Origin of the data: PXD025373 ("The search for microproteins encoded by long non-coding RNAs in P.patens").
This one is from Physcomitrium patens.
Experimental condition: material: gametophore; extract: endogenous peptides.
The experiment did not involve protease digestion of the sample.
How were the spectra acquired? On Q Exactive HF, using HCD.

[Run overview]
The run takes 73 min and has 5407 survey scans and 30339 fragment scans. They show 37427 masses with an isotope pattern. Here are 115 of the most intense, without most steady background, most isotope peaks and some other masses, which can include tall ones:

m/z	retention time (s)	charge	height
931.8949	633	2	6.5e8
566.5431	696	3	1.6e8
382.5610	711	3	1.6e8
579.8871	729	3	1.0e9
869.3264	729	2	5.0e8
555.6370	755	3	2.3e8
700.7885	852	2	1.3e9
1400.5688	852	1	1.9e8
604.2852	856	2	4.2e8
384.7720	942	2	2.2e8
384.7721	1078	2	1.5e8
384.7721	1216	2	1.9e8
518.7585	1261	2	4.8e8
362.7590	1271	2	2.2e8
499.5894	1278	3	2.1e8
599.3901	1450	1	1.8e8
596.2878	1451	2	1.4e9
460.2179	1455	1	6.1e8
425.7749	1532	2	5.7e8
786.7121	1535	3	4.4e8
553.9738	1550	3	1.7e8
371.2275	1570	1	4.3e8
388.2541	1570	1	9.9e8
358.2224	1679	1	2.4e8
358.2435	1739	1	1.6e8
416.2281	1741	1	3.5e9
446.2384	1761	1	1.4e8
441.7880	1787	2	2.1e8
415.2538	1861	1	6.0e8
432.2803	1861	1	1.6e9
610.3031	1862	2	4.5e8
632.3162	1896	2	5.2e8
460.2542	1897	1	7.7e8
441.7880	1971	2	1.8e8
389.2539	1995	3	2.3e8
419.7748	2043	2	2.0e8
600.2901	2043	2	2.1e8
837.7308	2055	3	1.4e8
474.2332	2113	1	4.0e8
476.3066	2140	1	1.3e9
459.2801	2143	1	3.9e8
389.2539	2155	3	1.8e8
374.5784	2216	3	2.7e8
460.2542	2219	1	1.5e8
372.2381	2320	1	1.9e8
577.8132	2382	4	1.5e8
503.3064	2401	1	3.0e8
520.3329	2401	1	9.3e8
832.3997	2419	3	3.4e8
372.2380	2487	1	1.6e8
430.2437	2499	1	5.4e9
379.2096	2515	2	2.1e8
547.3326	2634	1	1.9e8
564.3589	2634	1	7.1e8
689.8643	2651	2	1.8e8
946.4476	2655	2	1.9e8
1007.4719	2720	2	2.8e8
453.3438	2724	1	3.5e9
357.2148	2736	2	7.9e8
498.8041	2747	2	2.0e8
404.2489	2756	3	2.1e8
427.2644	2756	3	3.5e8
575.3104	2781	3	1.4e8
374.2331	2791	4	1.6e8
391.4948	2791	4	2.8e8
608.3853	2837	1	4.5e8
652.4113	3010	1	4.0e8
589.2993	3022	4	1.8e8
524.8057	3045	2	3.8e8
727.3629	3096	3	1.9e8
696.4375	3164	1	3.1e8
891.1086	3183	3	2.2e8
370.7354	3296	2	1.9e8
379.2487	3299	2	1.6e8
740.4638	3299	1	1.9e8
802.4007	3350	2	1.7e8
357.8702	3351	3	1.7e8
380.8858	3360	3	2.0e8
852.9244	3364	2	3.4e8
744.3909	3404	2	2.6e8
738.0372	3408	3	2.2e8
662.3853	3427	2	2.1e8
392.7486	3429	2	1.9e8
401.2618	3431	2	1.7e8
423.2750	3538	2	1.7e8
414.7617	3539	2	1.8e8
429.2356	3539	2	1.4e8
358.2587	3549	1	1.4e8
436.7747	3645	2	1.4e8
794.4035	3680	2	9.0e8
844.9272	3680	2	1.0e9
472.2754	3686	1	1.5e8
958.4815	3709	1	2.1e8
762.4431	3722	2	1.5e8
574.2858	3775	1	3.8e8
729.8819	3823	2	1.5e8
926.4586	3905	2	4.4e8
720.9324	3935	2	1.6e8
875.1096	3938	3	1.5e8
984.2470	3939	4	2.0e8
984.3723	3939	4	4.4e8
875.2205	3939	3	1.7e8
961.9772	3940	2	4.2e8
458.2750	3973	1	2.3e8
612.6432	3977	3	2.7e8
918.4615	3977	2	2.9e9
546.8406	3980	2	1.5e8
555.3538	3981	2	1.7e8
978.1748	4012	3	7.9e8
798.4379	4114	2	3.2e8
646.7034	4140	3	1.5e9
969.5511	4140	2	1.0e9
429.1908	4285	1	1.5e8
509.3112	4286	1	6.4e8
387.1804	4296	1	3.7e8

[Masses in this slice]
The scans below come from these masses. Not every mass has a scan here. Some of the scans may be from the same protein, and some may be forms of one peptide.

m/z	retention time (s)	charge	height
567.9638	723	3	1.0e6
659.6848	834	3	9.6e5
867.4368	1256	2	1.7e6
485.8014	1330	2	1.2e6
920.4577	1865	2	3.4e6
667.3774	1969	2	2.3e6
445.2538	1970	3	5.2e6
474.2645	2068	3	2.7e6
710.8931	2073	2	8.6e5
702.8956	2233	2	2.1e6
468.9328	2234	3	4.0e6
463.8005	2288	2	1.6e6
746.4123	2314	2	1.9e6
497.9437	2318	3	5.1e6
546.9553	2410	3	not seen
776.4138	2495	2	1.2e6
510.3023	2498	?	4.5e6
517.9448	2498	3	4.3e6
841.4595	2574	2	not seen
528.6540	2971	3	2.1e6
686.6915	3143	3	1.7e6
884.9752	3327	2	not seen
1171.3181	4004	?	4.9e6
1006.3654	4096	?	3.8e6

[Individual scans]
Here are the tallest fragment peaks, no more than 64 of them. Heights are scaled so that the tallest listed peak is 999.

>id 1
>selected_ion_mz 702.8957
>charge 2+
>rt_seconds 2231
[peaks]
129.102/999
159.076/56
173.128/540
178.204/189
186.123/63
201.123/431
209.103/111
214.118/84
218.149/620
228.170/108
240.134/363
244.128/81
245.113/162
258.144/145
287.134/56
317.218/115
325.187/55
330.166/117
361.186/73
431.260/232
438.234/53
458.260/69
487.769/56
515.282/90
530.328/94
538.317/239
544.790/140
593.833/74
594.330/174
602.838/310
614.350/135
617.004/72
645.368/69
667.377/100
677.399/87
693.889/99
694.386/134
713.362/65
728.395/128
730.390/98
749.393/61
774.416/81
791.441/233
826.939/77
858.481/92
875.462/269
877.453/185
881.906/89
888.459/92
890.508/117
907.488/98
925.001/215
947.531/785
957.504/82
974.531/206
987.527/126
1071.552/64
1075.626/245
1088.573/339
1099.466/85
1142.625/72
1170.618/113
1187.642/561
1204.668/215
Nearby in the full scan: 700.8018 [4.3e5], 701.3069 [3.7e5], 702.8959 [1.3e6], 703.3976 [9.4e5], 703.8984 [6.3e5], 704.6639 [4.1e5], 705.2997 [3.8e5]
Putative peptide: SIEKGVNFVNVKA, probability 0.99
Source protein: Malate dehydrogenase (LOC112280991, A0A2K1KPB8)
Assigned peaks:
* 218.149 = y2 +KA
* 317.218 = y3 +V
* 431.260 = y4 +N
* 530.328 = y5 +V
* 677.399 = y6 +F
* 791.441 = y7 +N
* 890.508 = y8 +V
* 947.531 = y9 +G
* 1075.626 = y10 +K
* 538.317 = y10++
* 1204.668 = y11 +E
* 602.838 = y11++
* 201.123 = b2 +SI
* 330.166 = b3 +E
* 458.260 = b4 +K
* 515.282 = b5 +G
* 614.350 = b6 +V
* 728.395 = b7 +N
* 875.462 = b8 +F
* 438.234 = b8++
* 974.531 = b9 +V
* 487.769 = b9++
* 1088.573 = b10 +N
* 544.790 = b10++
* 1187.642 = b11 +V
* 594.330 = b11++
* 774.416 = y7-NH3
* 593.833 = y11-H2O++
* 957.504 = b9-NH3
* 1071.552 = b10-NH3
* 1170.618 = b11-NH3
* 173.128 = a2
* 693.889 = prec-H2O++
* 694.386 = prec-NH3++
* 186.123 = int. KG
* 214.118 = int. VN
* 228.170 = int. VK
* 240.134 = int. EK-H2O
* 258.144 = int. EK
* 361.186 = int. VNF

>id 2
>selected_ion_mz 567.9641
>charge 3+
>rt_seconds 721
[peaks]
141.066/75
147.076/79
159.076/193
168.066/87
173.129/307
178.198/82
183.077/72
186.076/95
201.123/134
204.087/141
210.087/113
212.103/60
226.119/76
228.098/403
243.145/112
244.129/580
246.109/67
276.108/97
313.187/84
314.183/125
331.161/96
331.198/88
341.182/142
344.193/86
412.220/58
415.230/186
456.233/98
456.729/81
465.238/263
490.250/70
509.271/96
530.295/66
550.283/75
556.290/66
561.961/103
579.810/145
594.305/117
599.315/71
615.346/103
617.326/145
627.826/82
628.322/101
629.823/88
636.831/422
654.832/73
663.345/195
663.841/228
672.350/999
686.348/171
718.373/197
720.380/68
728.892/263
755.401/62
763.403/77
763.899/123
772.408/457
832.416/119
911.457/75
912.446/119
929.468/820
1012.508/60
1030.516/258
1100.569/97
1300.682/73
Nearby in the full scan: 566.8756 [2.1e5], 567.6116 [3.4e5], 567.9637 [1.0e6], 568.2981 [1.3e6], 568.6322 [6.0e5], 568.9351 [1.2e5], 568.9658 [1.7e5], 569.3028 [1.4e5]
Putative peptide: GTSLANKTPNTSKASPQ, probability 0.99
Source protein: VHS domain-containing protein (LOC112273386, A0A2K1IUD4)
Assigned peaks:
* 147.076 = y1 +Q
* 244.129 = y2 +P
* 331.161 = y3 +S
* 530.295 = y5 +KA
* 617.326 = y6 +S
* 718.373 = y7 +T
* 832.416 = y8 +N
* 929.468 = y9 +P
* 465.238 = y9++
* 1030.516 = y10 +T
* 579.810 = y11++ +K
* 636.831 = y12++ +N
* 672.350 = y13++ +A
* 728.892 = y14++ +L
* 772.408 = y15++ +S
* 159.076 = b2 +GT
* 246.109 = b3 +S
* 1300.682 = b13
* 226.119 = y2-H2O
* 599.315 = y6-H2O
* 911.457 = y9-H2O
* 912.446 = y9-NH3
* 456.233 = y9-H2O++
* 456.729 = y9-NH3++
* 1012.508 = y10-H2O
* 627.826 = y12-H2O++
* 628.322 = y12-NH3++
* 663.345 = y13-H2O++
* 663.841 = y13-NH3++
* 720.380 = y14-NH3++
* 763.403 = y15-H2O++
* 763.899 = y15-NH3++
* 141.066 = b2-H2O
* 228.098 = b3-H2O
* 341.182 = b4-H2O
* 412.220 = b5-H2O
* 755.401 = b8-H2O
* 561.961 = prec-H2O+++
* 173.129 = int. SL-CO
* 201.123 = int. SL
* 212.103 = int. PN
* 243.145 = int. NK
* 314.183 = int. ANK
* 344.193 = int. NKT
* 415.230 = int. ANKT

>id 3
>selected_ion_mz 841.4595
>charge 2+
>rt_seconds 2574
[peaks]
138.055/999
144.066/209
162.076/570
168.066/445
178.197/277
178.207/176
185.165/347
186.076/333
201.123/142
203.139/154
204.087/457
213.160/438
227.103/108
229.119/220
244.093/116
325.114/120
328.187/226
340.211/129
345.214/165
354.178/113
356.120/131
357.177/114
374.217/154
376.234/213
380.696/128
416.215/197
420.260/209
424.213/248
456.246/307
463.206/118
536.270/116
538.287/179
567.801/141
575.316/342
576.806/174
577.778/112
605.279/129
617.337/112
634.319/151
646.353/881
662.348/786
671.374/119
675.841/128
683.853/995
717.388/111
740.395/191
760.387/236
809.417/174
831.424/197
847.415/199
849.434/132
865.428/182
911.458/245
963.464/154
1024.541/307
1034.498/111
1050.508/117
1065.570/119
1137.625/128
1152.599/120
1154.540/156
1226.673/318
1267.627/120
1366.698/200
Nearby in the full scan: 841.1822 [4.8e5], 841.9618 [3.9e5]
Putative peptide: VIDQPQQKQSVDLLA, probability 0.98
Source protein: VHS domain-containing protein (LOC112273386, A0A2K1IUD4)
Assigned peaks:
* 203.139 = y2 +LA
* 1226.673 = y11
* 213.160 = b2 +VI
* 328.187 = b3 +D
* 456.246 = b4 +Q
* 809.417 = b7 +PQQ
* 1065.570 = b9 +KQ
* 1152.599 = b10 +S
* 576.806 = b10++
* 1366.698 = b12 +VD
* 683.853 = b12++
* 740.395 = b13++ +L
* 536.270 = b5-NH3
* 567.801 = b10-H2O++
* 617.337 = b11-H2O++
* 185.165 = a2
* 354.178 = int. QPQ
* 357.177 = int. IDQ

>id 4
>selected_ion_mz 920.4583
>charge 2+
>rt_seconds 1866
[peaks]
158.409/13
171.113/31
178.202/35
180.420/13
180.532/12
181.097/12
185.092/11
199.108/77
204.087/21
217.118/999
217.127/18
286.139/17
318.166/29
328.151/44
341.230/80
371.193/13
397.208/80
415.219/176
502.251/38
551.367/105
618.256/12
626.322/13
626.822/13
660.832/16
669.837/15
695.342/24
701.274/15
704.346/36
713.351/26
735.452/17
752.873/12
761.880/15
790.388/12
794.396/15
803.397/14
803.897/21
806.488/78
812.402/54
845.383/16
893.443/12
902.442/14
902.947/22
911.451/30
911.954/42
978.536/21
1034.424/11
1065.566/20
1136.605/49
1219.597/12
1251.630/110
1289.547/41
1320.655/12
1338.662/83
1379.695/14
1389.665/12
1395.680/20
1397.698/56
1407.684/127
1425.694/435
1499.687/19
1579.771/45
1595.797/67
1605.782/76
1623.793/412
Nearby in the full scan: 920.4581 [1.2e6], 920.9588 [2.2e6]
Putative peptide: no peptide assigned

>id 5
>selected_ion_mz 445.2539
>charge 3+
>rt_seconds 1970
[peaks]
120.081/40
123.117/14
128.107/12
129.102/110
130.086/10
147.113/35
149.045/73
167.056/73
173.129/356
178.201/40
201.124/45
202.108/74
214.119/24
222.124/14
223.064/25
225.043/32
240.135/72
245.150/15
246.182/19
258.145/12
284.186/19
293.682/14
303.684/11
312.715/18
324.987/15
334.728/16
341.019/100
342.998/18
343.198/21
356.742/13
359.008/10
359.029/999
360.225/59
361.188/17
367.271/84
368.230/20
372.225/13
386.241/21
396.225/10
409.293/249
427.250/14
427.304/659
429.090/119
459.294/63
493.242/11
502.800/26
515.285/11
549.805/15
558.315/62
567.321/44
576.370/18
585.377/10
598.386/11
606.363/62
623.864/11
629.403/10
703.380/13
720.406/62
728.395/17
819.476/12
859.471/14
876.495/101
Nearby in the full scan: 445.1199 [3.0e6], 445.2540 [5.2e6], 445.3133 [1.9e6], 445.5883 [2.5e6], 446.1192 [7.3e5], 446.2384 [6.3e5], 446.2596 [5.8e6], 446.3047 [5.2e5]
Relative to scan 1, this peptide measures about 71.04 Da lighter. The peaks in common include scan 1's b2, b5 and b7. Moved by the same mass: that scan's y2 to 147.113 (y1 here), y3 to 246.182 (y2 here), y4 to 360.225 (y3 here), y5 to 459.294 (y4 here), y6 to 606.363 (y5 here).
Putative peptide: SIEKGVNFVNVK, probability 0.99
Source protein: Malate dehydrogenase (LOC112280991, A0A2K1KPB8)
Assigned peaks:
* 147.113 = y1 +K
* 246.182 = y2 +V
* 360.225 = y3 +N
* 459.294 = y4 +V
* 606.363 = y5 +F
* 303.684 = y5++
* 720.406 = y6 +N
* 819.476 = y7 +V
* 876.495 = y8 +G
* 502.800 = y9++ +K
* 567.321 = y10++ +E
* 623.864 = y11++ +I
* 201.124 = b2 +SI
* 515.285 = b5 +EKG
* 258.145 = b5++
* 728.395 = b7 +VN
* 129.102 = y1-H2O
* 130.086 = y1-NH3
* 343.198 = y3-NH3
* 703.380 = y6-NH3
* 859.471 = y8-NH3
* 558.315 = y10-H2O++
* 173.129 = a2
* 361.188 = int. VNF
* 120.081 = immonium F

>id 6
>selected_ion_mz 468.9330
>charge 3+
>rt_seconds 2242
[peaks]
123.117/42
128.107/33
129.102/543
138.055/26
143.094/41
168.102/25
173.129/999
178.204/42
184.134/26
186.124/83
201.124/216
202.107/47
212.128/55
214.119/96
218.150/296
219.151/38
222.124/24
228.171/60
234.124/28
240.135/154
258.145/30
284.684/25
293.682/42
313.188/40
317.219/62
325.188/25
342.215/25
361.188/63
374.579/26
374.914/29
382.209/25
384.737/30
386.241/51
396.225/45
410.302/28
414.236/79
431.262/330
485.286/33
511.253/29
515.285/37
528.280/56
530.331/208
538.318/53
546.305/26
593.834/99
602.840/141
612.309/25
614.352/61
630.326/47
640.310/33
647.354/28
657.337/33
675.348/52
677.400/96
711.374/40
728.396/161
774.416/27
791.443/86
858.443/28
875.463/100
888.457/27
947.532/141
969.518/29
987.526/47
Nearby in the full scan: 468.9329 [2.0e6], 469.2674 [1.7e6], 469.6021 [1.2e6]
Same neutral mass as scan 1, at another charge and at about the same time. Shared peaks include that scan's y3, y4, y5, y6, y7, y9, y10++ and y11++.
Putative peptide: SIEKGVNFVNVKA, probability 0.99
Source protein: Malate dehydrogenase (LOC112280991, A0A2K1KPB8)
Assigned peaks:
* 218.150 = y2 +KA
* 317.219 = y3 +V
* 431.262 = y4 +N
* 530.331 = y5 +V
* 677.400 = y6 +F
* 791.443 = y7 +N
* 396.225 = y7++
* 947.532 = y9 +GV
* 538.318 = y10++ +K
* 602.840 = y11++ +E
* 201.124 = b2 +SI
* 515.285 = b5 +EKG
* 258.145 = b5++
* 614.352 = b6 +V
* 728.396 = b7 +N
* 875.463 = b8 +F
* 414.236 = y4-NH3
* 774.416 = y7-NH3
* 593.834 = y11-H2O++
* 711.374 = b7-NH3
* 858.443 = b8-NH3
* 173.129 = a2
* 186.124 = int. KG
* 214.119 = int. VN
* 228.171 = int. VK
* 313.188 = int. VNV
* 342.215 = int. NVK
* 361.188 = int. VNF

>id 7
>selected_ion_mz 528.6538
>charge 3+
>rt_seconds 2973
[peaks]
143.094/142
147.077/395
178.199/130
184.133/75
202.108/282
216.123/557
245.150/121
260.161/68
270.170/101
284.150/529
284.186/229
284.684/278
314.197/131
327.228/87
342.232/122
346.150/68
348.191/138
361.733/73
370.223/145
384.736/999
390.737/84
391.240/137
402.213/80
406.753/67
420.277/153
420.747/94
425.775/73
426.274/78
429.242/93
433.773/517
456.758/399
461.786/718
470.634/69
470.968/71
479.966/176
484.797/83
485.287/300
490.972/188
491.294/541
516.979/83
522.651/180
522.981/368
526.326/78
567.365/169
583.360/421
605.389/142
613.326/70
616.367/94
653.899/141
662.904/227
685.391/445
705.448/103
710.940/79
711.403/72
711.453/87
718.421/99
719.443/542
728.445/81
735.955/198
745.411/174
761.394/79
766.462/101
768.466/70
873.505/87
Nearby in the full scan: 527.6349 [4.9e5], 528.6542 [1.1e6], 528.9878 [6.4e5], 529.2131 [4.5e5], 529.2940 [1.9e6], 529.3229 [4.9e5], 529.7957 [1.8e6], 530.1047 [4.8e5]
Putative peptide: [Acetyl]-ASKRILKELKDLQ, probability 0.99
Source protein: UBC core domain-containing protein (LOC112294474, A9SCD7)
Assigned peaks:
* 147.077 = y1 +Q
* 260.161 = y2 +L
* 616.367 = y5 +LKD
* 745.411 = y6 +E
* 873.505 = y7 +K
* 735.955 = y12++
* 490.972 = y12+++
* 485.287 = b4
* 711.453 = b6 +IL
* 420.277 = b7++ +K
* 484.797 = b8++ +E
* 605.389 = b10++ +LK
* 662.904 = b11++ +D
* 719.443 = b12++ +L
* 653.899 = b11-H2O++
* 522.651 = prec-H2O+++
* 522.981 = prec-NH3+++

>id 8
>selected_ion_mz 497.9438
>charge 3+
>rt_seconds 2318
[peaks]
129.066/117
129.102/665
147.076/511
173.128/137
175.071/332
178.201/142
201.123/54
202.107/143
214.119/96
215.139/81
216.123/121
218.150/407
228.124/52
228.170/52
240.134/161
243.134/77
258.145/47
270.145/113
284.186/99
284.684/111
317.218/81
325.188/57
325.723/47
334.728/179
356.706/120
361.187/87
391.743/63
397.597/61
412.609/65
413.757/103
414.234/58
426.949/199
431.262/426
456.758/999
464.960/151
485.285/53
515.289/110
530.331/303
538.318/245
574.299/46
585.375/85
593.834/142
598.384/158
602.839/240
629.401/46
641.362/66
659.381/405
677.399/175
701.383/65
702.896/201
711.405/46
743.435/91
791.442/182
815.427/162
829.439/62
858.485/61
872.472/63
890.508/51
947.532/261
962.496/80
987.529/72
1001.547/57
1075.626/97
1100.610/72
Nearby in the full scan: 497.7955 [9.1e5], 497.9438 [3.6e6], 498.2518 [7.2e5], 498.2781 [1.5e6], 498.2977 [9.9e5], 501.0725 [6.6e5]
Against scan 6, the neutral mass is about 87.03 Da heavier. The peaks in common include that scan's y3, y4, y5, y6, y7, y9, y10++ and y11++. Moved by the same mass: scan 6's b6 to 701.383 (b7 here), b7 to 815.427 (b8 here), b8 to 962.496 (b9 here).
Putative peptide: SSIEKGVNFVNVKA, probability 0.99
Source protein: Malate dehydrogenase (LOC112280991, A0A2K1KPB8)
Assigned peaks:
* 218.150 = y2 +KA
* 317.218 = y3 +V
* 431.262 = y4 +N
* 530.331 = y5 +V
* 677.399 = y6 +F
* 791.442 = y7 +N
* 890.508 = y8 +V
* 947.532 = y9 +G
* 1075.626 = y10 +K
* 538.318 = y10++
* 602.839 = y11++ +E
* 659.381 = y12++ +I
* 702.896 = y13++ +S
* 175.071 = b2 +SS
* 701.383 = b7
* 815.427 = b8 +N
* 962.496 = b9 +F
* 201.123 = y2-NH3
* 414.234 = y4-NH3
* 593.834 = y11-H2O++
* 270.145 = b3-H2O
* 147.076 = a2
* 214.119 = int. VN
* 215.139 = int. IE-CO
* 228.170 = int. VK
* 240.134 = int. EK-H2O
* 243.134 = int. IE
* 258.145 = int. EK
* 361.187 = int. VNF

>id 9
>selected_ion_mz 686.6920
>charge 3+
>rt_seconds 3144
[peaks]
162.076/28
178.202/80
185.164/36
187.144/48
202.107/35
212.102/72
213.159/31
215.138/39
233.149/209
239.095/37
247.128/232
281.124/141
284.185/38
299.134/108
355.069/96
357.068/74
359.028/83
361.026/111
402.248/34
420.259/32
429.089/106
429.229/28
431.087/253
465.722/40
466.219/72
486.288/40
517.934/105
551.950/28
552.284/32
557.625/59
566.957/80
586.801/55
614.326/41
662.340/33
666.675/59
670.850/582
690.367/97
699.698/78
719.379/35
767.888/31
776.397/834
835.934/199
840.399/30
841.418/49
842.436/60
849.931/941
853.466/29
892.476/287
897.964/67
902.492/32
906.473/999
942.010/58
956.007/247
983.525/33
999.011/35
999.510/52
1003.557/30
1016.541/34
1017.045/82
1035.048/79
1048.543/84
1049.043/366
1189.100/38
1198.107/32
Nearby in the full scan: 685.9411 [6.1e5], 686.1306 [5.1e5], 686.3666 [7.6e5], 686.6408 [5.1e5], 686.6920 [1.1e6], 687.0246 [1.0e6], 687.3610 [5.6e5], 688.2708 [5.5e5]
Putative peptide: [Acetyl]-AKRTDLDRINDPNFLVE, probability 0.98
Source protein: Uncharacterized protein (LOC112277891, A0A2K1IBA4)
Assigned peaks:
* 247.128 = y2 +VE
* 614.326 = b5
* 842.436 = b7 +LD
* 670.850 = b11++
* 719.379 = b12++ +P
* 776.397 = b13++ +N
* 849.931 = b14++ +F
* 906.473 = b15++ +L
* 956.007 = b16++ +V
* 662.340 = b11-NH3++
* 767.888 = b13-NH3++
* 841.418 = b14-NH3++
* 897.964 = b15-NH3++
* 185.164 = int. LV-CO
* 212.102 = int. PN
* 213.159 = int. LV

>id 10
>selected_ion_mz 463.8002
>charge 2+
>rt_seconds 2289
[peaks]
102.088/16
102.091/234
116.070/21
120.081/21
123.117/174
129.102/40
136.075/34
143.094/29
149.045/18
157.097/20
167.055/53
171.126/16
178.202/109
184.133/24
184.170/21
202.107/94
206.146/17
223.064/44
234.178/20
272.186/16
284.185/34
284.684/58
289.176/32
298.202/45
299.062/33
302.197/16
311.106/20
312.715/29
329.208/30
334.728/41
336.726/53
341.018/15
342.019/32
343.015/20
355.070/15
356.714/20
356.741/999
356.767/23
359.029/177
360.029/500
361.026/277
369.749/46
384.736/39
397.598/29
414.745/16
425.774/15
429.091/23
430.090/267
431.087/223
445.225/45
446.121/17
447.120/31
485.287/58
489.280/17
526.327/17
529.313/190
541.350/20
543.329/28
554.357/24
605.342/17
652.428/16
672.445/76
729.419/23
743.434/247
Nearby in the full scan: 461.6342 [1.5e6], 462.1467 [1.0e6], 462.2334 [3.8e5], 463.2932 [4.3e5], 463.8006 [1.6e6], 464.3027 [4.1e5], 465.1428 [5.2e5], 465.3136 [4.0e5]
Putative peptide: unassigned

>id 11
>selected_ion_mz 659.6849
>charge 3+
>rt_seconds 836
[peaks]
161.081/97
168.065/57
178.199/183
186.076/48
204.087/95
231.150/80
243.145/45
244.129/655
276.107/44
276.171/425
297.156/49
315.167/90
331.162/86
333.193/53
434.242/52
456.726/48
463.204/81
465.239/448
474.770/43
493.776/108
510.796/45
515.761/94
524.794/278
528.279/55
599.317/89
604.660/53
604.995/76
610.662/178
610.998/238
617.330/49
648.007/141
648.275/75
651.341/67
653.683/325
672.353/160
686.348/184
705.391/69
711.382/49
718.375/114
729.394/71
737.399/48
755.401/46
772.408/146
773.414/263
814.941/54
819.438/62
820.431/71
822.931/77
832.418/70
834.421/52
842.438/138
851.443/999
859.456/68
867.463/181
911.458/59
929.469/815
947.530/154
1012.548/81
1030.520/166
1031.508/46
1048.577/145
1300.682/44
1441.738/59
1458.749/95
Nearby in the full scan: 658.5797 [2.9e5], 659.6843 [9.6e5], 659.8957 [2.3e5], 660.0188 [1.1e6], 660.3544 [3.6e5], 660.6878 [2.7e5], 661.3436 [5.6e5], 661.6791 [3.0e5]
Compared with scan 2, the neutral mass is about 275.16 Da heavier. Shared peaks include scan 2's y6, y7, y8, y9, y9++, y10, y13++ and y15++. Moved by the same mass: scan 2's b2 to 434.242 (b4 here).
Putative peptide: FKGTSLANKTPNTSKASPQ, probability 0.99
Source protein: VHS domain-containing protein (LOC112273386, A0A2K1IUD4)
Assigned peaks:
* 244.129 = y2 +PQ
* 331.162 = y3 +S
* 617.330 = y6 +SKA
* 718.375 = y7 +T
* 832.418 = y8 +N
* 929.469 = y9 +P
* 465.239 = y9++
* 1030.520 = y10 +T
* 515.761 = y10++
* 672.353 = y13++ +ANK
* 772.408 = y15++ +SL
* 822.931 = y16++ +T
* 851.443 = y17++ +G
* 610.662 = y18+++ +K
* 276.171 = b2 +FK
* 333.193 = b3 +G
* 434.242 = b4 +T
* 705.391 = b7 +SLA
* 819.438 = b8 +N
* 947.530 = b9 +K
* 1048.577 = b10 +T
* 524.794 = b10++
* 867.463 = b17++
* 599.317 = y6-H2O
* 911.458 = y9-H2O
* 456.726 = y9-NH3++
* 842.438 = y17-H2O++
* 814.941 = b16-H2O++
* 653.683 = prec-H2O+++
* 243.145 = int. NK
* 528.279 = int. PNTSK
* 610.998 = y18+++ M+1

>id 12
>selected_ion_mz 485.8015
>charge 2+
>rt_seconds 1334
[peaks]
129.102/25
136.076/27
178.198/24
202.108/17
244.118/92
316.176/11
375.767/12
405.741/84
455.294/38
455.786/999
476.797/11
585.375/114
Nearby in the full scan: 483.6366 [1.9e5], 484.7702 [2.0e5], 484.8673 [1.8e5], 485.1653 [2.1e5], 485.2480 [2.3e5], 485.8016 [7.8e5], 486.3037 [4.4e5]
Putative peptide: no peptide assigned

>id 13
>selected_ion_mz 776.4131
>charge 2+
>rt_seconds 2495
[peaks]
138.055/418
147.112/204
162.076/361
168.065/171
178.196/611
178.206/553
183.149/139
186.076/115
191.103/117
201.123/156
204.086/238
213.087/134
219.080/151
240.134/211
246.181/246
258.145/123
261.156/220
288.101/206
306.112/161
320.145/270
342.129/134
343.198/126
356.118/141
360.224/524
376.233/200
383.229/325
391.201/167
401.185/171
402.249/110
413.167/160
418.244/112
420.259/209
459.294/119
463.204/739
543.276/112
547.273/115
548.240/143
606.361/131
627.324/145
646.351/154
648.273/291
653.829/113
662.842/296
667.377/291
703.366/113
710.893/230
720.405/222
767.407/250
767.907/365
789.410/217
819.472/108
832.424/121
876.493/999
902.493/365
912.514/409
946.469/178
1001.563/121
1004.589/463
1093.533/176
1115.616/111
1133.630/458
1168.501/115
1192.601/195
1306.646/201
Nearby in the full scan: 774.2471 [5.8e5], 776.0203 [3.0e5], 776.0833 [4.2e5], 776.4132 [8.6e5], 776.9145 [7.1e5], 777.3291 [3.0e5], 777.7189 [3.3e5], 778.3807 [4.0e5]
Relative to scan 5, the neutral mass is about 218.07 Da heavier. The peaks in common include scan 5's y1, y2, y3, y4, y5, y6, y7 and y8. Moved by the same mass: scan 5's b7 to 946.469 (b9 here).
Putative peptide: MSSIEKGVNFVNVK, probability 0.99
Source protein: Malate dehydrogenase (LOC112280991, A0A2K1KPB8)
Assigned peaks:
* 147.112 = y1 +K
* 246.181 = y2 +V
* 360.224 = y3 +N
* 459.294 = y4 +V
* 606.361 = y5 +F
* 720.405 = y6 +N
* 819.472 = y7 +V
* 876.493 = y8 +G
* 1004.589 = y9 +K
* 1133.630 = y10 +E
* 667.377 = y12++ +SI
* 710.893 = y13++ +S
* 219.080 = b2 +MS
* 306.112 = b3 +S
* 548.240 = b5 +IE
* 832.424 = b8 +KGV
* 946.469 = b9 +N
* 1093.533 = b10 +F
* 547.273 = b10++
* 1192.601 = b11 +V
* 1306.646 = b12 +N
* 653.829 = b12++
* 703.366 = b13++ +V
* 343.198 = y3-NH3
* 1115.616 = y10-H2O
* 288.101 = b3-H2O
* 401.185 = b4-H2O
* 767.407 = prec-H2O++
* 767.907 = prec-NH3++
* 201.123 = int. SI
* 240.134 = int. EK-H2O
* 258.145 = int. EK

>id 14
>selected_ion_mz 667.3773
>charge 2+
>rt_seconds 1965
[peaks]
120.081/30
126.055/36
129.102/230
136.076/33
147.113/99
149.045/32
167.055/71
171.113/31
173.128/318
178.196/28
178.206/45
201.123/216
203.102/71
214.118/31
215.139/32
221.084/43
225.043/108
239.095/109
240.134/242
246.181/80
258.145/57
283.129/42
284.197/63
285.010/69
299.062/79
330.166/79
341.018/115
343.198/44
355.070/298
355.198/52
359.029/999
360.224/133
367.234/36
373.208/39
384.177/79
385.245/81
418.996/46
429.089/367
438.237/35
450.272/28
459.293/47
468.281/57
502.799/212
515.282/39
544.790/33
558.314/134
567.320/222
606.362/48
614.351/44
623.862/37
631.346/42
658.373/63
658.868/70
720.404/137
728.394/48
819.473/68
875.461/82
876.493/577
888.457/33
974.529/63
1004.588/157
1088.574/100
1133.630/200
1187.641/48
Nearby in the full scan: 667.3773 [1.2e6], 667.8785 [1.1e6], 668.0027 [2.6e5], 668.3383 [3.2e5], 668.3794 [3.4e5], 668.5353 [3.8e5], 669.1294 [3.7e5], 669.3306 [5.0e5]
The same neutral mass as scan 5, at another charge and at about the same time. Shared peaks include scan 5's y4, y5, y6, y7, y8, y9++, y10++ and y11++.
Putative peptide: SIEKGVNFVNVK, probability 0.99
Source protein: Malate dehydrogenase (LOC112280991, A0A2K1KPB8)
Assigned peaks:
* 147.113 = y1 +K
* 246.181 = y2 +V
* 360.224 = y3 +N
* 459.293 = y4 +V
* 606.362 = y5 +F
* 720.404 = y6 +N
* 819.473 = y7 +V
* 876.493 = y8 +G
* 1004.588 = y9 +K
* 502.799 = y9++
* 1133.630 = y10 +E
* 567.320 = y10++
* 623.862 = y11++ +I
* 201.123 = b2 +SI
* 330.166 = b3 +E
* 515.282 = b5 +KG
* 614.351 = b6 +V
* 728.394 = b7 +N
* 875.461 = b8 +F
* 438.237 = b8++
* 974.529 = b9 +V
* 1088.574 = b10 +N
* 544.790 = b10++
* 1187.641 = b11 +V
* 129.102 = y1-H2O
* 343.198 = y3-NH3
* 558.314 = y10-H2O++
* 173.128 = a2
* 658.373 = prec-H2O++
* 658.868 = prec-NH3++
* 214.118 = int. VN
* 240.134 = int. EK-H2O
* 258.145 = int. EK
* 120.081 = immonium F

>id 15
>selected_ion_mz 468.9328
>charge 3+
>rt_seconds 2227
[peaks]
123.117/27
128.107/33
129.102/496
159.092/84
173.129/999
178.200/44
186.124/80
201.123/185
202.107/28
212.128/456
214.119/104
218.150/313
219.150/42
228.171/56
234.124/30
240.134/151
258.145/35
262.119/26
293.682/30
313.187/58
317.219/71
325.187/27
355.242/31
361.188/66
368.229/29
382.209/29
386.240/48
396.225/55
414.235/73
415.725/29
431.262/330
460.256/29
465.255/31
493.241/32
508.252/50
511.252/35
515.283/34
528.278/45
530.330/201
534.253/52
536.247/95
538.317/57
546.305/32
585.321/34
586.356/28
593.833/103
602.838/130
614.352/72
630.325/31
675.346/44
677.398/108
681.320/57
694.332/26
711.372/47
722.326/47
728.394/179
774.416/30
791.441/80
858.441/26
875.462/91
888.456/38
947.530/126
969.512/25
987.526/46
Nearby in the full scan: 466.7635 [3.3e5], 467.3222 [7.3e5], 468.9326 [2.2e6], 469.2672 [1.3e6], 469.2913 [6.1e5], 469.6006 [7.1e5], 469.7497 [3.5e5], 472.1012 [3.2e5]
Same neutral mass as scan 1, in a different charge state and at about the same time. Shared peaks include scan 1's y3, y4, y5, y6, y7, y9, y10++ and y11++.
Putative peptide: SIEKGVNFVNVKA, probability 0.99
Source protein: Malate dehydrogenase (LOC112280991, A0A2K1KPB8)
Assigned peaks:
* 218.150 = y2 +KA
* 317.219 = y3 +V
* 431.262 = y4 +N
* 530.330 = y5 +V
* 677.398 = y6 +F
* 791.441 = y7 +N
* 396.225 = y7++
* 947.530 = y9 +GV
* 538.317 = y10++ +K
* 602.838 = y11++ +E
* 201.123 = b2 +SI
* 515.283 = b5 +EKG
* 258.145 = b5++
* 614.352 = b6 +V
* 728.394 = b7 +N
* 875.462 = b8 +F
* 414.235 = y4-NH3
* 774.416 = y7-NH3
* 593.833 = y11-H2O++
* 711.372 = b7-NH3
* 858.441 = b8-NH3
* 585.321 = b11-H2O++
* 173.129 = a2
* 586.356 = a6
* 186.124 = int. KG
* 214.119 = int. VN
* 228.171 = int. VK
* 234.124 = int. NF-CO
* 262.119 = int. NF
* 313.187 = int. VNV
* 361.188 = int. VNF
* 460.256 = int. VNFV

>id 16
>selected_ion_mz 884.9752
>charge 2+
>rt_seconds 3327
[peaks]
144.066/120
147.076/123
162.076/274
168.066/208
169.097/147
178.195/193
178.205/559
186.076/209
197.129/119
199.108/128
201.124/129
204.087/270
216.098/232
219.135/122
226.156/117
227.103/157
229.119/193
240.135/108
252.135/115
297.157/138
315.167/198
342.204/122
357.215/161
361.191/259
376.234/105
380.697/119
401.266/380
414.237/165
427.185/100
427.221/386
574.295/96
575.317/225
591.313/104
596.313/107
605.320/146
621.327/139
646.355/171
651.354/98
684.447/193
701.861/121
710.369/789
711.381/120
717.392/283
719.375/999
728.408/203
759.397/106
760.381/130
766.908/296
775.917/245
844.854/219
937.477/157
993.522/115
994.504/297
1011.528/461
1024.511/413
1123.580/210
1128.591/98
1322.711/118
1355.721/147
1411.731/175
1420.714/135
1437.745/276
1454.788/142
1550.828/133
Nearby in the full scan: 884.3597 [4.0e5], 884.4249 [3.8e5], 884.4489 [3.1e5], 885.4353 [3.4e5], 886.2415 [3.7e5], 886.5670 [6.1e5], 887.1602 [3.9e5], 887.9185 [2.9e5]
Putative peptide: QSVVSARPADPTIDLLS, probability 0.99
Source protein: VHS domain-containing protein (LOC112273386, A0A2K1IUD4)
Assigned peaks:
* 219.135 = y2 +LS
* 1355.721 = y13
* 1454.788 = y14 +V
* 216.098 = b2 +QS
* 315.167 = b3 +V
* 414.237 = b4 +V
* 728.408 = b7 +SAR
* 1011.528 = b10 +PAD
* 605.320 = b12++ +PT
* 1322.711 = b13 +I
* 1437.745 = b14 +D
* 719.375 = b14++
* 1550.828 = b15 +L
* 775.917 = b15++
* 201.124 = y2-H2O
* 297.157 = b3-H2O
* 711.381 = b7-NH3
* 993.522 = b10-H2O
* 994.504 = b10-NH3
* 596.313 = b12-H2O++
* 1420.714 = b14-NH3
* 710.369 = b14-H2O++
* 766.908 = b15-H2O++
* 169.097 = int. PA
* 199.108 = int. PT
* 229.119 = int. ID
* 342.204 = int. IDL
* 357.215 = int. VVSA
* 427.221 = int. DPTI

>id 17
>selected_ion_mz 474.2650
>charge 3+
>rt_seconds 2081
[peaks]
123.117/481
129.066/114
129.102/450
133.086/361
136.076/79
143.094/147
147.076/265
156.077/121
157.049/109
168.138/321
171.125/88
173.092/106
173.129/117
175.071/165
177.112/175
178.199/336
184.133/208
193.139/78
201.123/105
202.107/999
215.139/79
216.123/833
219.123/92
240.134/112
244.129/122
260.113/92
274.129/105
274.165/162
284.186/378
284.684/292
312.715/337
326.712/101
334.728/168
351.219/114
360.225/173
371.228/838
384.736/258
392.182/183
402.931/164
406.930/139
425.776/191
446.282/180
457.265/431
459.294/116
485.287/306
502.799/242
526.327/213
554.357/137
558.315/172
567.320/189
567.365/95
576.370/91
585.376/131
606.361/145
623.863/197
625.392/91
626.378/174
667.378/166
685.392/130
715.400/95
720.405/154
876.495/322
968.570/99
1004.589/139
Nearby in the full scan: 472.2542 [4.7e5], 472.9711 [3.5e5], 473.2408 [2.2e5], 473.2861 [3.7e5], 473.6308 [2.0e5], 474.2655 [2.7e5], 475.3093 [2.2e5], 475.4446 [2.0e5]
Relative to scan 8, the neutral mass is about 71.04 Da lighter. Recurring here: that scan's b2. Shifted by that mass: scan 8's y4 to 360.225 (y3 here), y5 to 459.294 (y4 here), y6 to 606.361 (y5 here), y7 to 720.405 (y6 here), y9 to 876.495 (y8 here).
Putative peptide: SSIEKGVNFVNVK, probability 0.99
Source protein: Malate dehydrogenase (LOC112280991, A0A2K1KPB8)
Assigned peaks:
* 360.225 = y3 +NVK
* 459.294 = y4 +V
* 606.361 = y5 +F
* 720.405 = y6 +N
* 876.495 = y8 +GV
* 1004.589 = y9 +K
* 502.799 = y9++
* 567.320 = y10++ +E
* 623.863 = y11++ +I
* 667.378 = y12++ +S
* 175.071 = b2 +SS
* 129.102 = y1-H2O
* 558.315 = y10-H2O++
* 147.076 = a2

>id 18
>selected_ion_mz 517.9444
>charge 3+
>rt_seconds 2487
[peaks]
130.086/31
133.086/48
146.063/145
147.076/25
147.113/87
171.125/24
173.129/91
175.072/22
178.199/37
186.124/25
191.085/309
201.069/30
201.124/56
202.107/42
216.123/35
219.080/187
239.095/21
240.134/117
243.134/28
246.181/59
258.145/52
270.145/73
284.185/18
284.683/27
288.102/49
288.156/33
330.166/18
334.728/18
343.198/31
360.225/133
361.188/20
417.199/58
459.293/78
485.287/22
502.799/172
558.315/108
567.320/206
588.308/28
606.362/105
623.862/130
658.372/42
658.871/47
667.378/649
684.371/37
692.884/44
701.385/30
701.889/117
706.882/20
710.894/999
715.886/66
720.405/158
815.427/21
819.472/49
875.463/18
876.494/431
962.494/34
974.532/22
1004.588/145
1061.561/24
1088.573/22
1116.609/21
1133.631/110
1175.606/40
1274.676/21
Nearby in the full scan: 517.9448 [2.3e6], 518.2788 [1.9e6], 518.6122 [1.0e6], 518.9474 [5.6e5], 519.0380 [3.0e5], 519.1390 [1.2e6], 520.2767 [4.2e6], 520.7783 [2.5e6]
The same neutral mass as scan 13, in a different charge state and at about the same time. Recurring here: scan 13's y5, y6, y7, y8, y9, y10, y12++ and y13++.
Putative peptide: MSSIEKGVNFVNVK, probability 0.99
Source protein: Malate dehydrogenase (LOC112280991, A0A2K1KPB8)
Assigned peaks:
* 147.113 = y1 +K
* 246.181 = y2 +V
* 360.225 = y3 +N
* 459.293 = y4 +V
* 606.362 = y5 +F
* 720.405 = y6 +N
* 819.472 = y7 +V
* 876.494 = y8 +G
* 1004.588 = y9 +K
* 502.799 = y9++
* 1133.631 = y10 +E
* 567.320 = y10++
* 623.862 = y11++ +I
* 667.378 = y12++ +S
* 710.894 = y13++ +S
* 219.080 = b2 +MS
* 130.086 = y1-NH3
* 343.198 = y3-NH3
* 1116.609 = y10-NH3
* 558.315 = y10-H2O++
* 658.372 = y12-H2O++
* 658.871 = y12-NH3++
* 701.889 = y13-H2O++
* 201.069 = b2-H2O
* 288.102 = b3-H2O
* 191.085 = a2
* 147.076 = int. SS-CO
* 173.129 = int. SI-CO
* 175.072 = int. SS
* 186.124 = int. KG
* 201.124 = int. SI
* 240.134 = int. EK-H2O
* 243.134 = int. IE
* 258.145 = int. EK
* 270.145 = int. SSI-H2O
* 288.156 = int. SSI
* 330.166 = int. SIE
* 361.188 = int. VNF
* 417.199 = int. SSIE

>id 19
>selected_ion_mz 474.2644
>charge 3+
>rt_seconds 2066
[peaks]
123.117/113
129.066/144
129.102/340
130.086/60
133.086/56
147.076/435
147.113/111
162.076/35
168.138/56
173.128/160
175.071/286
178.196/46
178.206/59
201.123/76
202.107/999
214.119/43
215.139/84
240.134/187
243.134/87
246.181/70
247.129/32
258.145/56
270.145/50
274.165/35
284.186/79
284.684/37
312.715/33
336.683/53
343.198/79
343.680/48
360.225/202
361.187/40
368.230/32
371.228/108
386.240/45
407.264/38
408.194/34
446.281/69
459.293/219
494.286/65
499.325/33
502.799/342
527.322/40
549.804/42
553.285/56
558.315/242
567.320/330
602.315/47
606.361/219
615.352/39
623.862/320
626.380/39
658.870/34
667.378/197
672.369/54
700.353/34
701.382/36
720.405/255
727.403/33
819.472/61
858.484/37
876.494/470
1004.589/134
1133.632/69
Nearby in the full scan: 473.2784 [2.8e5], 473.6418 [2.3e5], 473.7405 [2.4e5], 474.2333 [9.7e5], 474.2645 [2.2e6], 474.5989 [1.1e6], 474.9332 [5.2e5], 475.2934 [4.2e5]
Same precursor as scan 17 and at about the same time. Recurring here: that scan's y5, y6, y8, y9, y9++, y10++, y11++ and y12++.
Putative peptide: SSIEKGVNFVNVK, probability 0.99
Source protein: Malate dehydrogenase (LOC112280991, A0A2K1KPB8)
Assigned peaks:
* 147.113 = y1 +K
* 246.181 = y2 +V
* 360.225 = y3 +N
* 459.293 = y4 +V
* 606.361 = y5 +F
* 720.405 = y6 +N
* 819.472 = y7 +V
* 876.494 = y8 +G
* 1004.589 = y9 +K
* 502.799 = y9++
* 1133.632 = y10 +E
* 567.320 = y10++
* 623.862 = y11++ +I
* 667.378 = y12++ +S
* 175.071 = b2 +SS
* 602.315 = b6
* 701.382 = b7 +V
* 129.102 = y1-H2O
* 130.086 = y1-NH3
* 343.198 = y3-NH3
* 494.286 = y9-NH3++
* 558.315 = y10-H2O++
* 615.352 = y11-NH3++
* 658.870 = y12-NH3++
* 270.145 = b3-H2O
* 147.076 = a2
* 173.128 = int. SI-CO
* 201.123 = int. SI
* 214.119 = int. VN
* 215.139 = int. IE-CO
* 240.134 = int. EK-H2O
* 243.134 = int. IE
* 258.145 = int. EK
* 361.187 = int. VNF
* 371.228 = int. IEK

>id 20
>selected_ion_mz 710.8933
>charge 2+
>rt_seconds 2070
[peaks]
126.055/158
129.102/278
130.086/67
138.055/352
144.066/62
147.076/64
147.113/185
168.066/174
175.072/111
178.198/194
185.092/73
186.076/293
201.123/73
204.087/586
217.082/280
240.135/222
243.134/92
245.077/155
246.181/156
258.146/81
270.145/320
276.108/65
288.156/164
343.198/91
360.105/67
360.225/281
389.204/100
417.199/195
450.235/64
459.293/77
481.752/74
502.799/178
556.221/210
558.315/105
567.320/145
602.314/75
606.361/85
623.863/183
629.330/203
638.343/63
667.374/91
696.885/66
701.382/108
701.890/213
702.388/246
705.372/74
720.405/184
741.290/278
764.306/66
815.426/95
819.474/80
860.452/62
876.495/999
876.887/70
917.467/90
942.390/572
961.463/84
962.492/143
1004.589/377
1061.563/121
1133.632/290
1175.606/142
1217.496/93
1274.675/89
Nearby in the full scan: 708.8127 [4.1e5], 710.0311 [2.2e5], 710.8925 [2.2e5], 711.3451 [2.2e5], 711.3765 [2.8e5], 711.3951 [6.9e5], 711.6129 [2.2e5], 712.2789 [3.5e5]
The same neutral mass as scan 19, at another charge and at about the same time. Shared peaks include that scan's y7, y8, y9, y9++, y10, y10++, y11++ and y12++.
Putative peptide: SSIEKGVNFVNVK, probability 0.99
Source protein: Malate dehydrogenase (LOC112280991, A0A2K1KPB8)
Assigned peaks:
* 147.113 = y1 +K
* 246.181 = y2 +V
* 360.225 = y3 +N
* 459.293 = y4 +V
* 606.361 = y5 +F
* 720.405 = y6 +N
* 819.474 = y7 +V
* 876.495 = y8 +G
* 1004.589 = y9 +K
* 502.799 = y9++
* 1133.632 = y10 +E
* 567.320 = y10++
* 623.863 = y11++ +I
* 667.374 = y12++ +S
* 175.072 = b2 +SS
* 288.156 = b3 +I
* 417.199 = b4 +E
* 602.314 = b6 +KG
* 701.382 = b7 +V
* 815.426 = b8 +N
* 962.492 = b9 +F
* 481.752 = b9++
* 1061.563 = b10 +V
* 1175.606 = b11 +N
* 1274.675 = b12 +V
* 129.102 = y1-H2O
* 130.086 = y1-NH3
* 343.198 = y3-NH3
* 558.315 = y10-H2O++
* 270.145 = b3-H2O
* 629.330 = b12-NH3++
* 147.076 = a2
* 389.204 = a4
* 701.890 = prec-H2O++
* 201.123 = int. SI
* 240.135 = int. EK-H2O
* 243.134 = int. IE
* 258.146 = int. EK
* 702.388 = prec-H2O++ M+1

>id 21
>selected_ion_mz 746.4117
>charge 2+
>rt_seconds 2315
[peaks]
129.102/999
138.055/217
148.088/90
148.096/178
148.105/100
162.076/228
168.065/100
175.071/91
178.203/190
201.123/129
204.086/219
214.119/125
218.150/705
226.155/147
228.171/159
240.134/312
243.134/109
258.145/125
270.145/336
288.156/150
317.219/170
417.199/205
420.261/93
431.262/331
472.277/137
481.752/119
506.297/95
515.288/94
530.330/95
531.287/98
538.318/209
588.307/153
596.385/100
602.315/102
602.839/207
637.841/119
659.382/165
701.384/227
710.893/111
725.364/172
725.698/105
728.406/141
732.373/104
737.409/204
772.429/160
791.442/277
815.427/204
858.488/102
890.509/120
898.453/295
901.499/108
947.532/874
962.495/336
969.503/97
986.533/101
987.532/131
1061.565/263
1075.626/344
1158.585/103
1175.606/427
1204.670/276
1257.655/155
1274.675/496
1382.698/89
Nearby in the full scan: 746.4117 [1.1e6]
The same neutral mass as scan 8, at another charge and at about the same time. The peaks in common include that scan's y5, y7, y8, y9, y10, y10++, y11++ and y12++.
Putative peptide: SSIEKGVNFVNVKA, probability 0.99
Source protein: Malate dehydrogenase (LOC112280991, A0A2K1KPB8)
Assigned peaks:
* 218.150 = y2 +KA
* 317.219 = y3 +V
* 431.262 = y4 +N
* 530.330 = y5 +V
* 791.442 = y7 +NF
* 890.509 = y8 +V
* 947.532 = y9 +G
* 1075.626 = y10 +K
* 538.318 = y10++
* 1204.670 = y11 +E
* 602.839 = y11++
* 659.382 = y12++ +I
* 175.071 = b2 +SS
* 288.156 = b3 +I
* 417.199 = b4 +E
* 602.315 = b6 +KG
* 701.384 = b7 +V
* 815.427 = b8 +N
* 962.495 = b9 +F
* 481.752 = b9++
* 1061.565 = b10 +V
* 531.287 = b10++
* 1175.606 = b11 +N
* 588.307 = b11++
* 1274.675 = b12 +V
* 637.841 = b12++
* 201.123 = y2-NH3
* 270.145 = b3-H2O
* 1158.585 = b11-NH3
* 1257.655 = b12-NH3
* 737.409 = prec-H2O++
* 214.119 = int. VN
* 228.171 = int. VK
* 240.134 = int. EK-H2O
* 243.134 = int. IE
* 258.145 = int. EK

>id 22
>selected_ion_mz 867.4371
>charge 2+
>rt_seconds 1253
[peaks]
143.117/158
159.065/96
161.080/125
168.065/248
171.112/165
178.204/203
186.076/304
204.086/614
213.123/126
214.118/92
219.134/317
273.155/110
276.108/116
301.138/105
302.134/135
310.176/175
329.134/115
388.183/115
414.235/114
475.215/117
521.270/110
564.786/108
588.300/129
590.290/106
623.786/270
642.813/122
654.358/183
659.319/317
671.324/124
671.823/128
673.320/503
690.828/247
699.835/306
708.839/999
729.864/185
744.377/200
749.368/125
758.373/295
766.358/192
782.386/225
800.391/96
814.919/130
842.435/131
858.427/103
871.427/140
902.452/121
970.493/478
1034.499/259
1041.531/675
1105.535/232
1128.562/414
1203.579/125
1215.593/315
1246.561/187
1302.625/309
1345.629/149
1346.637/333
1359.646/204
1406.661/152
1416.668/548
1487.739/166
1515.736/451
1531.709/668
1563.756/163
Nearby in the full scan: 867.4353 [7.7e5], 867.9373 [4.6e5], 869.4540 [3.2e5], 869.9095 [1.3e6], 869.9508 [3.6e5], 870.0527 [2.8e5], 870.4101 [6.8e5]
Putative peptide: AVPRTESTQASSSGGVLS, probability 0.99
Source protein: Alpha-MPP (LOC112290603, A9RZ38)
Assigned peaks:
* 219.134 = y2 +LS
* 1563.756 = y16
* 782.386 = y16++
* 171.112 = b2 +AV
* 654.358 = b6
* 842.435 = b8 +ST
* 970.493 = b9 +Q
* 1041.531 = b10 +A
* 521.270 = b10++
* 1128.562 = b11 +S
* 564.786 = b11++
* 1215.593 = b12 +S
* 1302.625 = b13 +S
* 1359.646 = b14 +G
* 1416.668 = b15 +G
* 708.839 = b15++
* 1515.736 = b16 +V
* 758.373 = b16++
* 814.919 = b17++ +L
* 414.235 = y5-H2O
* 588.300 = y7-H2O
* 642.813 = b13-H2O++
* 671.324 = b14-H2O++
* 699.835 = b15-H2O++
* 749.368 = b16-H2O++
* 143.117 = a2
* 1487.739 = a16
* 858.427 = prec-H2O++
* 214.118 = int. GGV
* 388.183 = int. STQA
* 671.823 = b14-H2O++ M+1

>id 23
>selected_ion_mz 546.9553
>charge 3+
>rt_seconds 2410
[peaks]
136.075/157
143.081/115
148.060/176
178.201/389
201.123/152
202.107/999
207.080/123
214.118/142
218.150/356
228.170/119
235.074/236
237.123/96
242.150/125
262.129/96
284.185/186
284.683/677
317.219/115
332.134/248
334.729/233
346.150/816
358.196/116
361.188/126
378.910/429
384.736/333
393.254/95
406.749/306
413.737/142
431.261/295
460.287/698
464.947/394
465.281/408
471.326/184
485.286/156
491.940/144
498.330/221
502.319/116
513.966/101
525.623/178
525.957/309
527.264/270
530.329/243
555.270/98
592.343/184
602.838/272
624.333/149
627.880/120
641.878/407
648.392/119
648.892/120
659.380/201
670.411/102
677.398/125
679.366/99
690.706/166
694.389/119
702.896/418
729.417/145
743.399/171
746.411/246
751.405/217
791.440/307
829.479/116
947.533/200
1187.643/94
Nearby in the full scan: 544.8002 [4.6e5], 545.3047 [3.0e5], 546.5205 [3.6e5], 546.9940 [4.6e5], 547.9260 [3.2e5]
Relative to scan 8, this peptide measures about 147.03 Da heavier. Shared peaks include scan 8's y4, y5, y6, y7, y9, y11++, y12++ and y13++.
Putative peptide: M[Oxidation]SSIEKGVNFVNVKA, probability 0.99
Source protein: Malate dehydrogenase (LOC112280991, A0A2K1KPB8)
Assigned peaks:
* 218.150 = y2 +KA
* 317.219 = y3 +V
* 431.261 = y4 +N
* 530.329 = y5 +V
* 677.398 = y6 +F
* 791.440 = y7 +N
* 947.533 = y9 +GV
* 602.838 = y11++ +EK
* 659.380 = y12++ +I
* 702.896 = y13++ +S
* 746.411 = y14++ +S
* 235.074 = b2 +M[Oxidation]S
* 555.270 = b10++
* 201.123 = y2-NH3
* 1187.643 = y11-NH3
* 694.389 = y13-NH3++
* 207.080 = a2
* 525.623 = prec-CH4SO+++
* 361.188 = int. VNF
* 525.957 = prec-CH4SO+++ M+1

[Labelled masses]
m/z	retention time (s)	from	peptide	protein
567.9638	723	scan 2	GTSLANKTPNTSKASPQ	VHS domain-containing protein (A0A2K1IUD4)
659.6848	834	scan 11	FKGTSLANKTPNTSKASPQ	VHS domain-containing protein (A0A2K1IUD4)
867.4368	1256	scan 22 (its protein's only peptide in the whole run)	AVPRTESTQASSSGGVLS	Alpha-MPP (A9RZ38) (rests on one peptide)
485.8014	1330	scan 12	no label	-
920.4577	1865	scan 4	no label	-
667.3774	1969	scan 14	SIEKGVNFVNVK	Malate dehydrogenase (A0A2K1KPB8)
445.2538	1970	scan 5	SIEKGVNFVNVK	Malate dehydrogenase (A0A2K1KPB8)
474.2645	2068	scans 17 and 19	SSIEKGVNFVNVK	Malate dehydrogenase (A0A2K1KPB8)
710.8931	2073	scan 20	SSIEKGVNFVNVK	Malate dehydrogenase (A0A2K1KPB8)
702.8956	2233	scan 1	SIEKGVNFVNVKA	Malate dehydrogenase (A0A2K1KPB8)
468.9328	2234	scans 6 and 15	SIEKGVNFVNVKA	Malate dehydrogenase (A0A2K1KPB8)
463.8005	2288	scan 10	no label	-
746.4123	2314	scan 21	SSIEKGVNFVNVKA	Malate dehydrogenase (A0A2K1KPB8)
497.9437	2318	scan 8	SSIEKGVNFVNVKA	Malate dehydrogenase (A0A2K1KPB8)
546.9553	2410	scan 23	M[Oxidation]SSIEKGVNFVNVKA	Malate dehydrogenase (A0A2K1KPB8)
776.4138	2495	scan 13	MSSIEKGVNFVNVK	Malate dehydrogenase (A0A2K1KPB8)
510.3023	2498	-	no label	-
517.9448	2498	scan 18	MSSIEKGVNFVNVK	Malate dehydrogenase (A0A2K1KPB8)
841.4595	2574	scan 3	VIDQPQQKQSVDLLA	VHS domain-containing protein (A0A2K1IUD4)
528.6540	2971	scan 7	[Acetyl]-ASKRILKELKDLQ	UBC core domain-containing protein (A9SCD7)
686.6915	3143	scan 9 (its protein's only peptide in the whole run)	[Acetyl]-AKRTDLDRINDPNFLVE	Uncharacterized protein (A0A2K1IBA4) (rests on one peptide)
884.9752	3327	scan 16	QSVVSARPADPTIDLLS	VHS domain-containing protein (A0A2K1IUD4)
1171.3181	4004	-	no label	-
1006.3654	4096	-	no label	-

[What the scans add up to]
- Scans 1, 5, 6, 8, 13, 14, 15, 17, 18, 19, 20, 21 and 23: 6 peptides of Malate dehydrogenase (LOC112280991, A0A2K1KPB8). These scans cover residues 333-347 of its 347 residues.
- Scans 2, 3, 11 and 16: 4 peptides of VHS domain-containing protein (LOC112273386, A0A2K1IUD4). These scans cover residues 341-357, 378-392 and 624-642 of its 642 residues.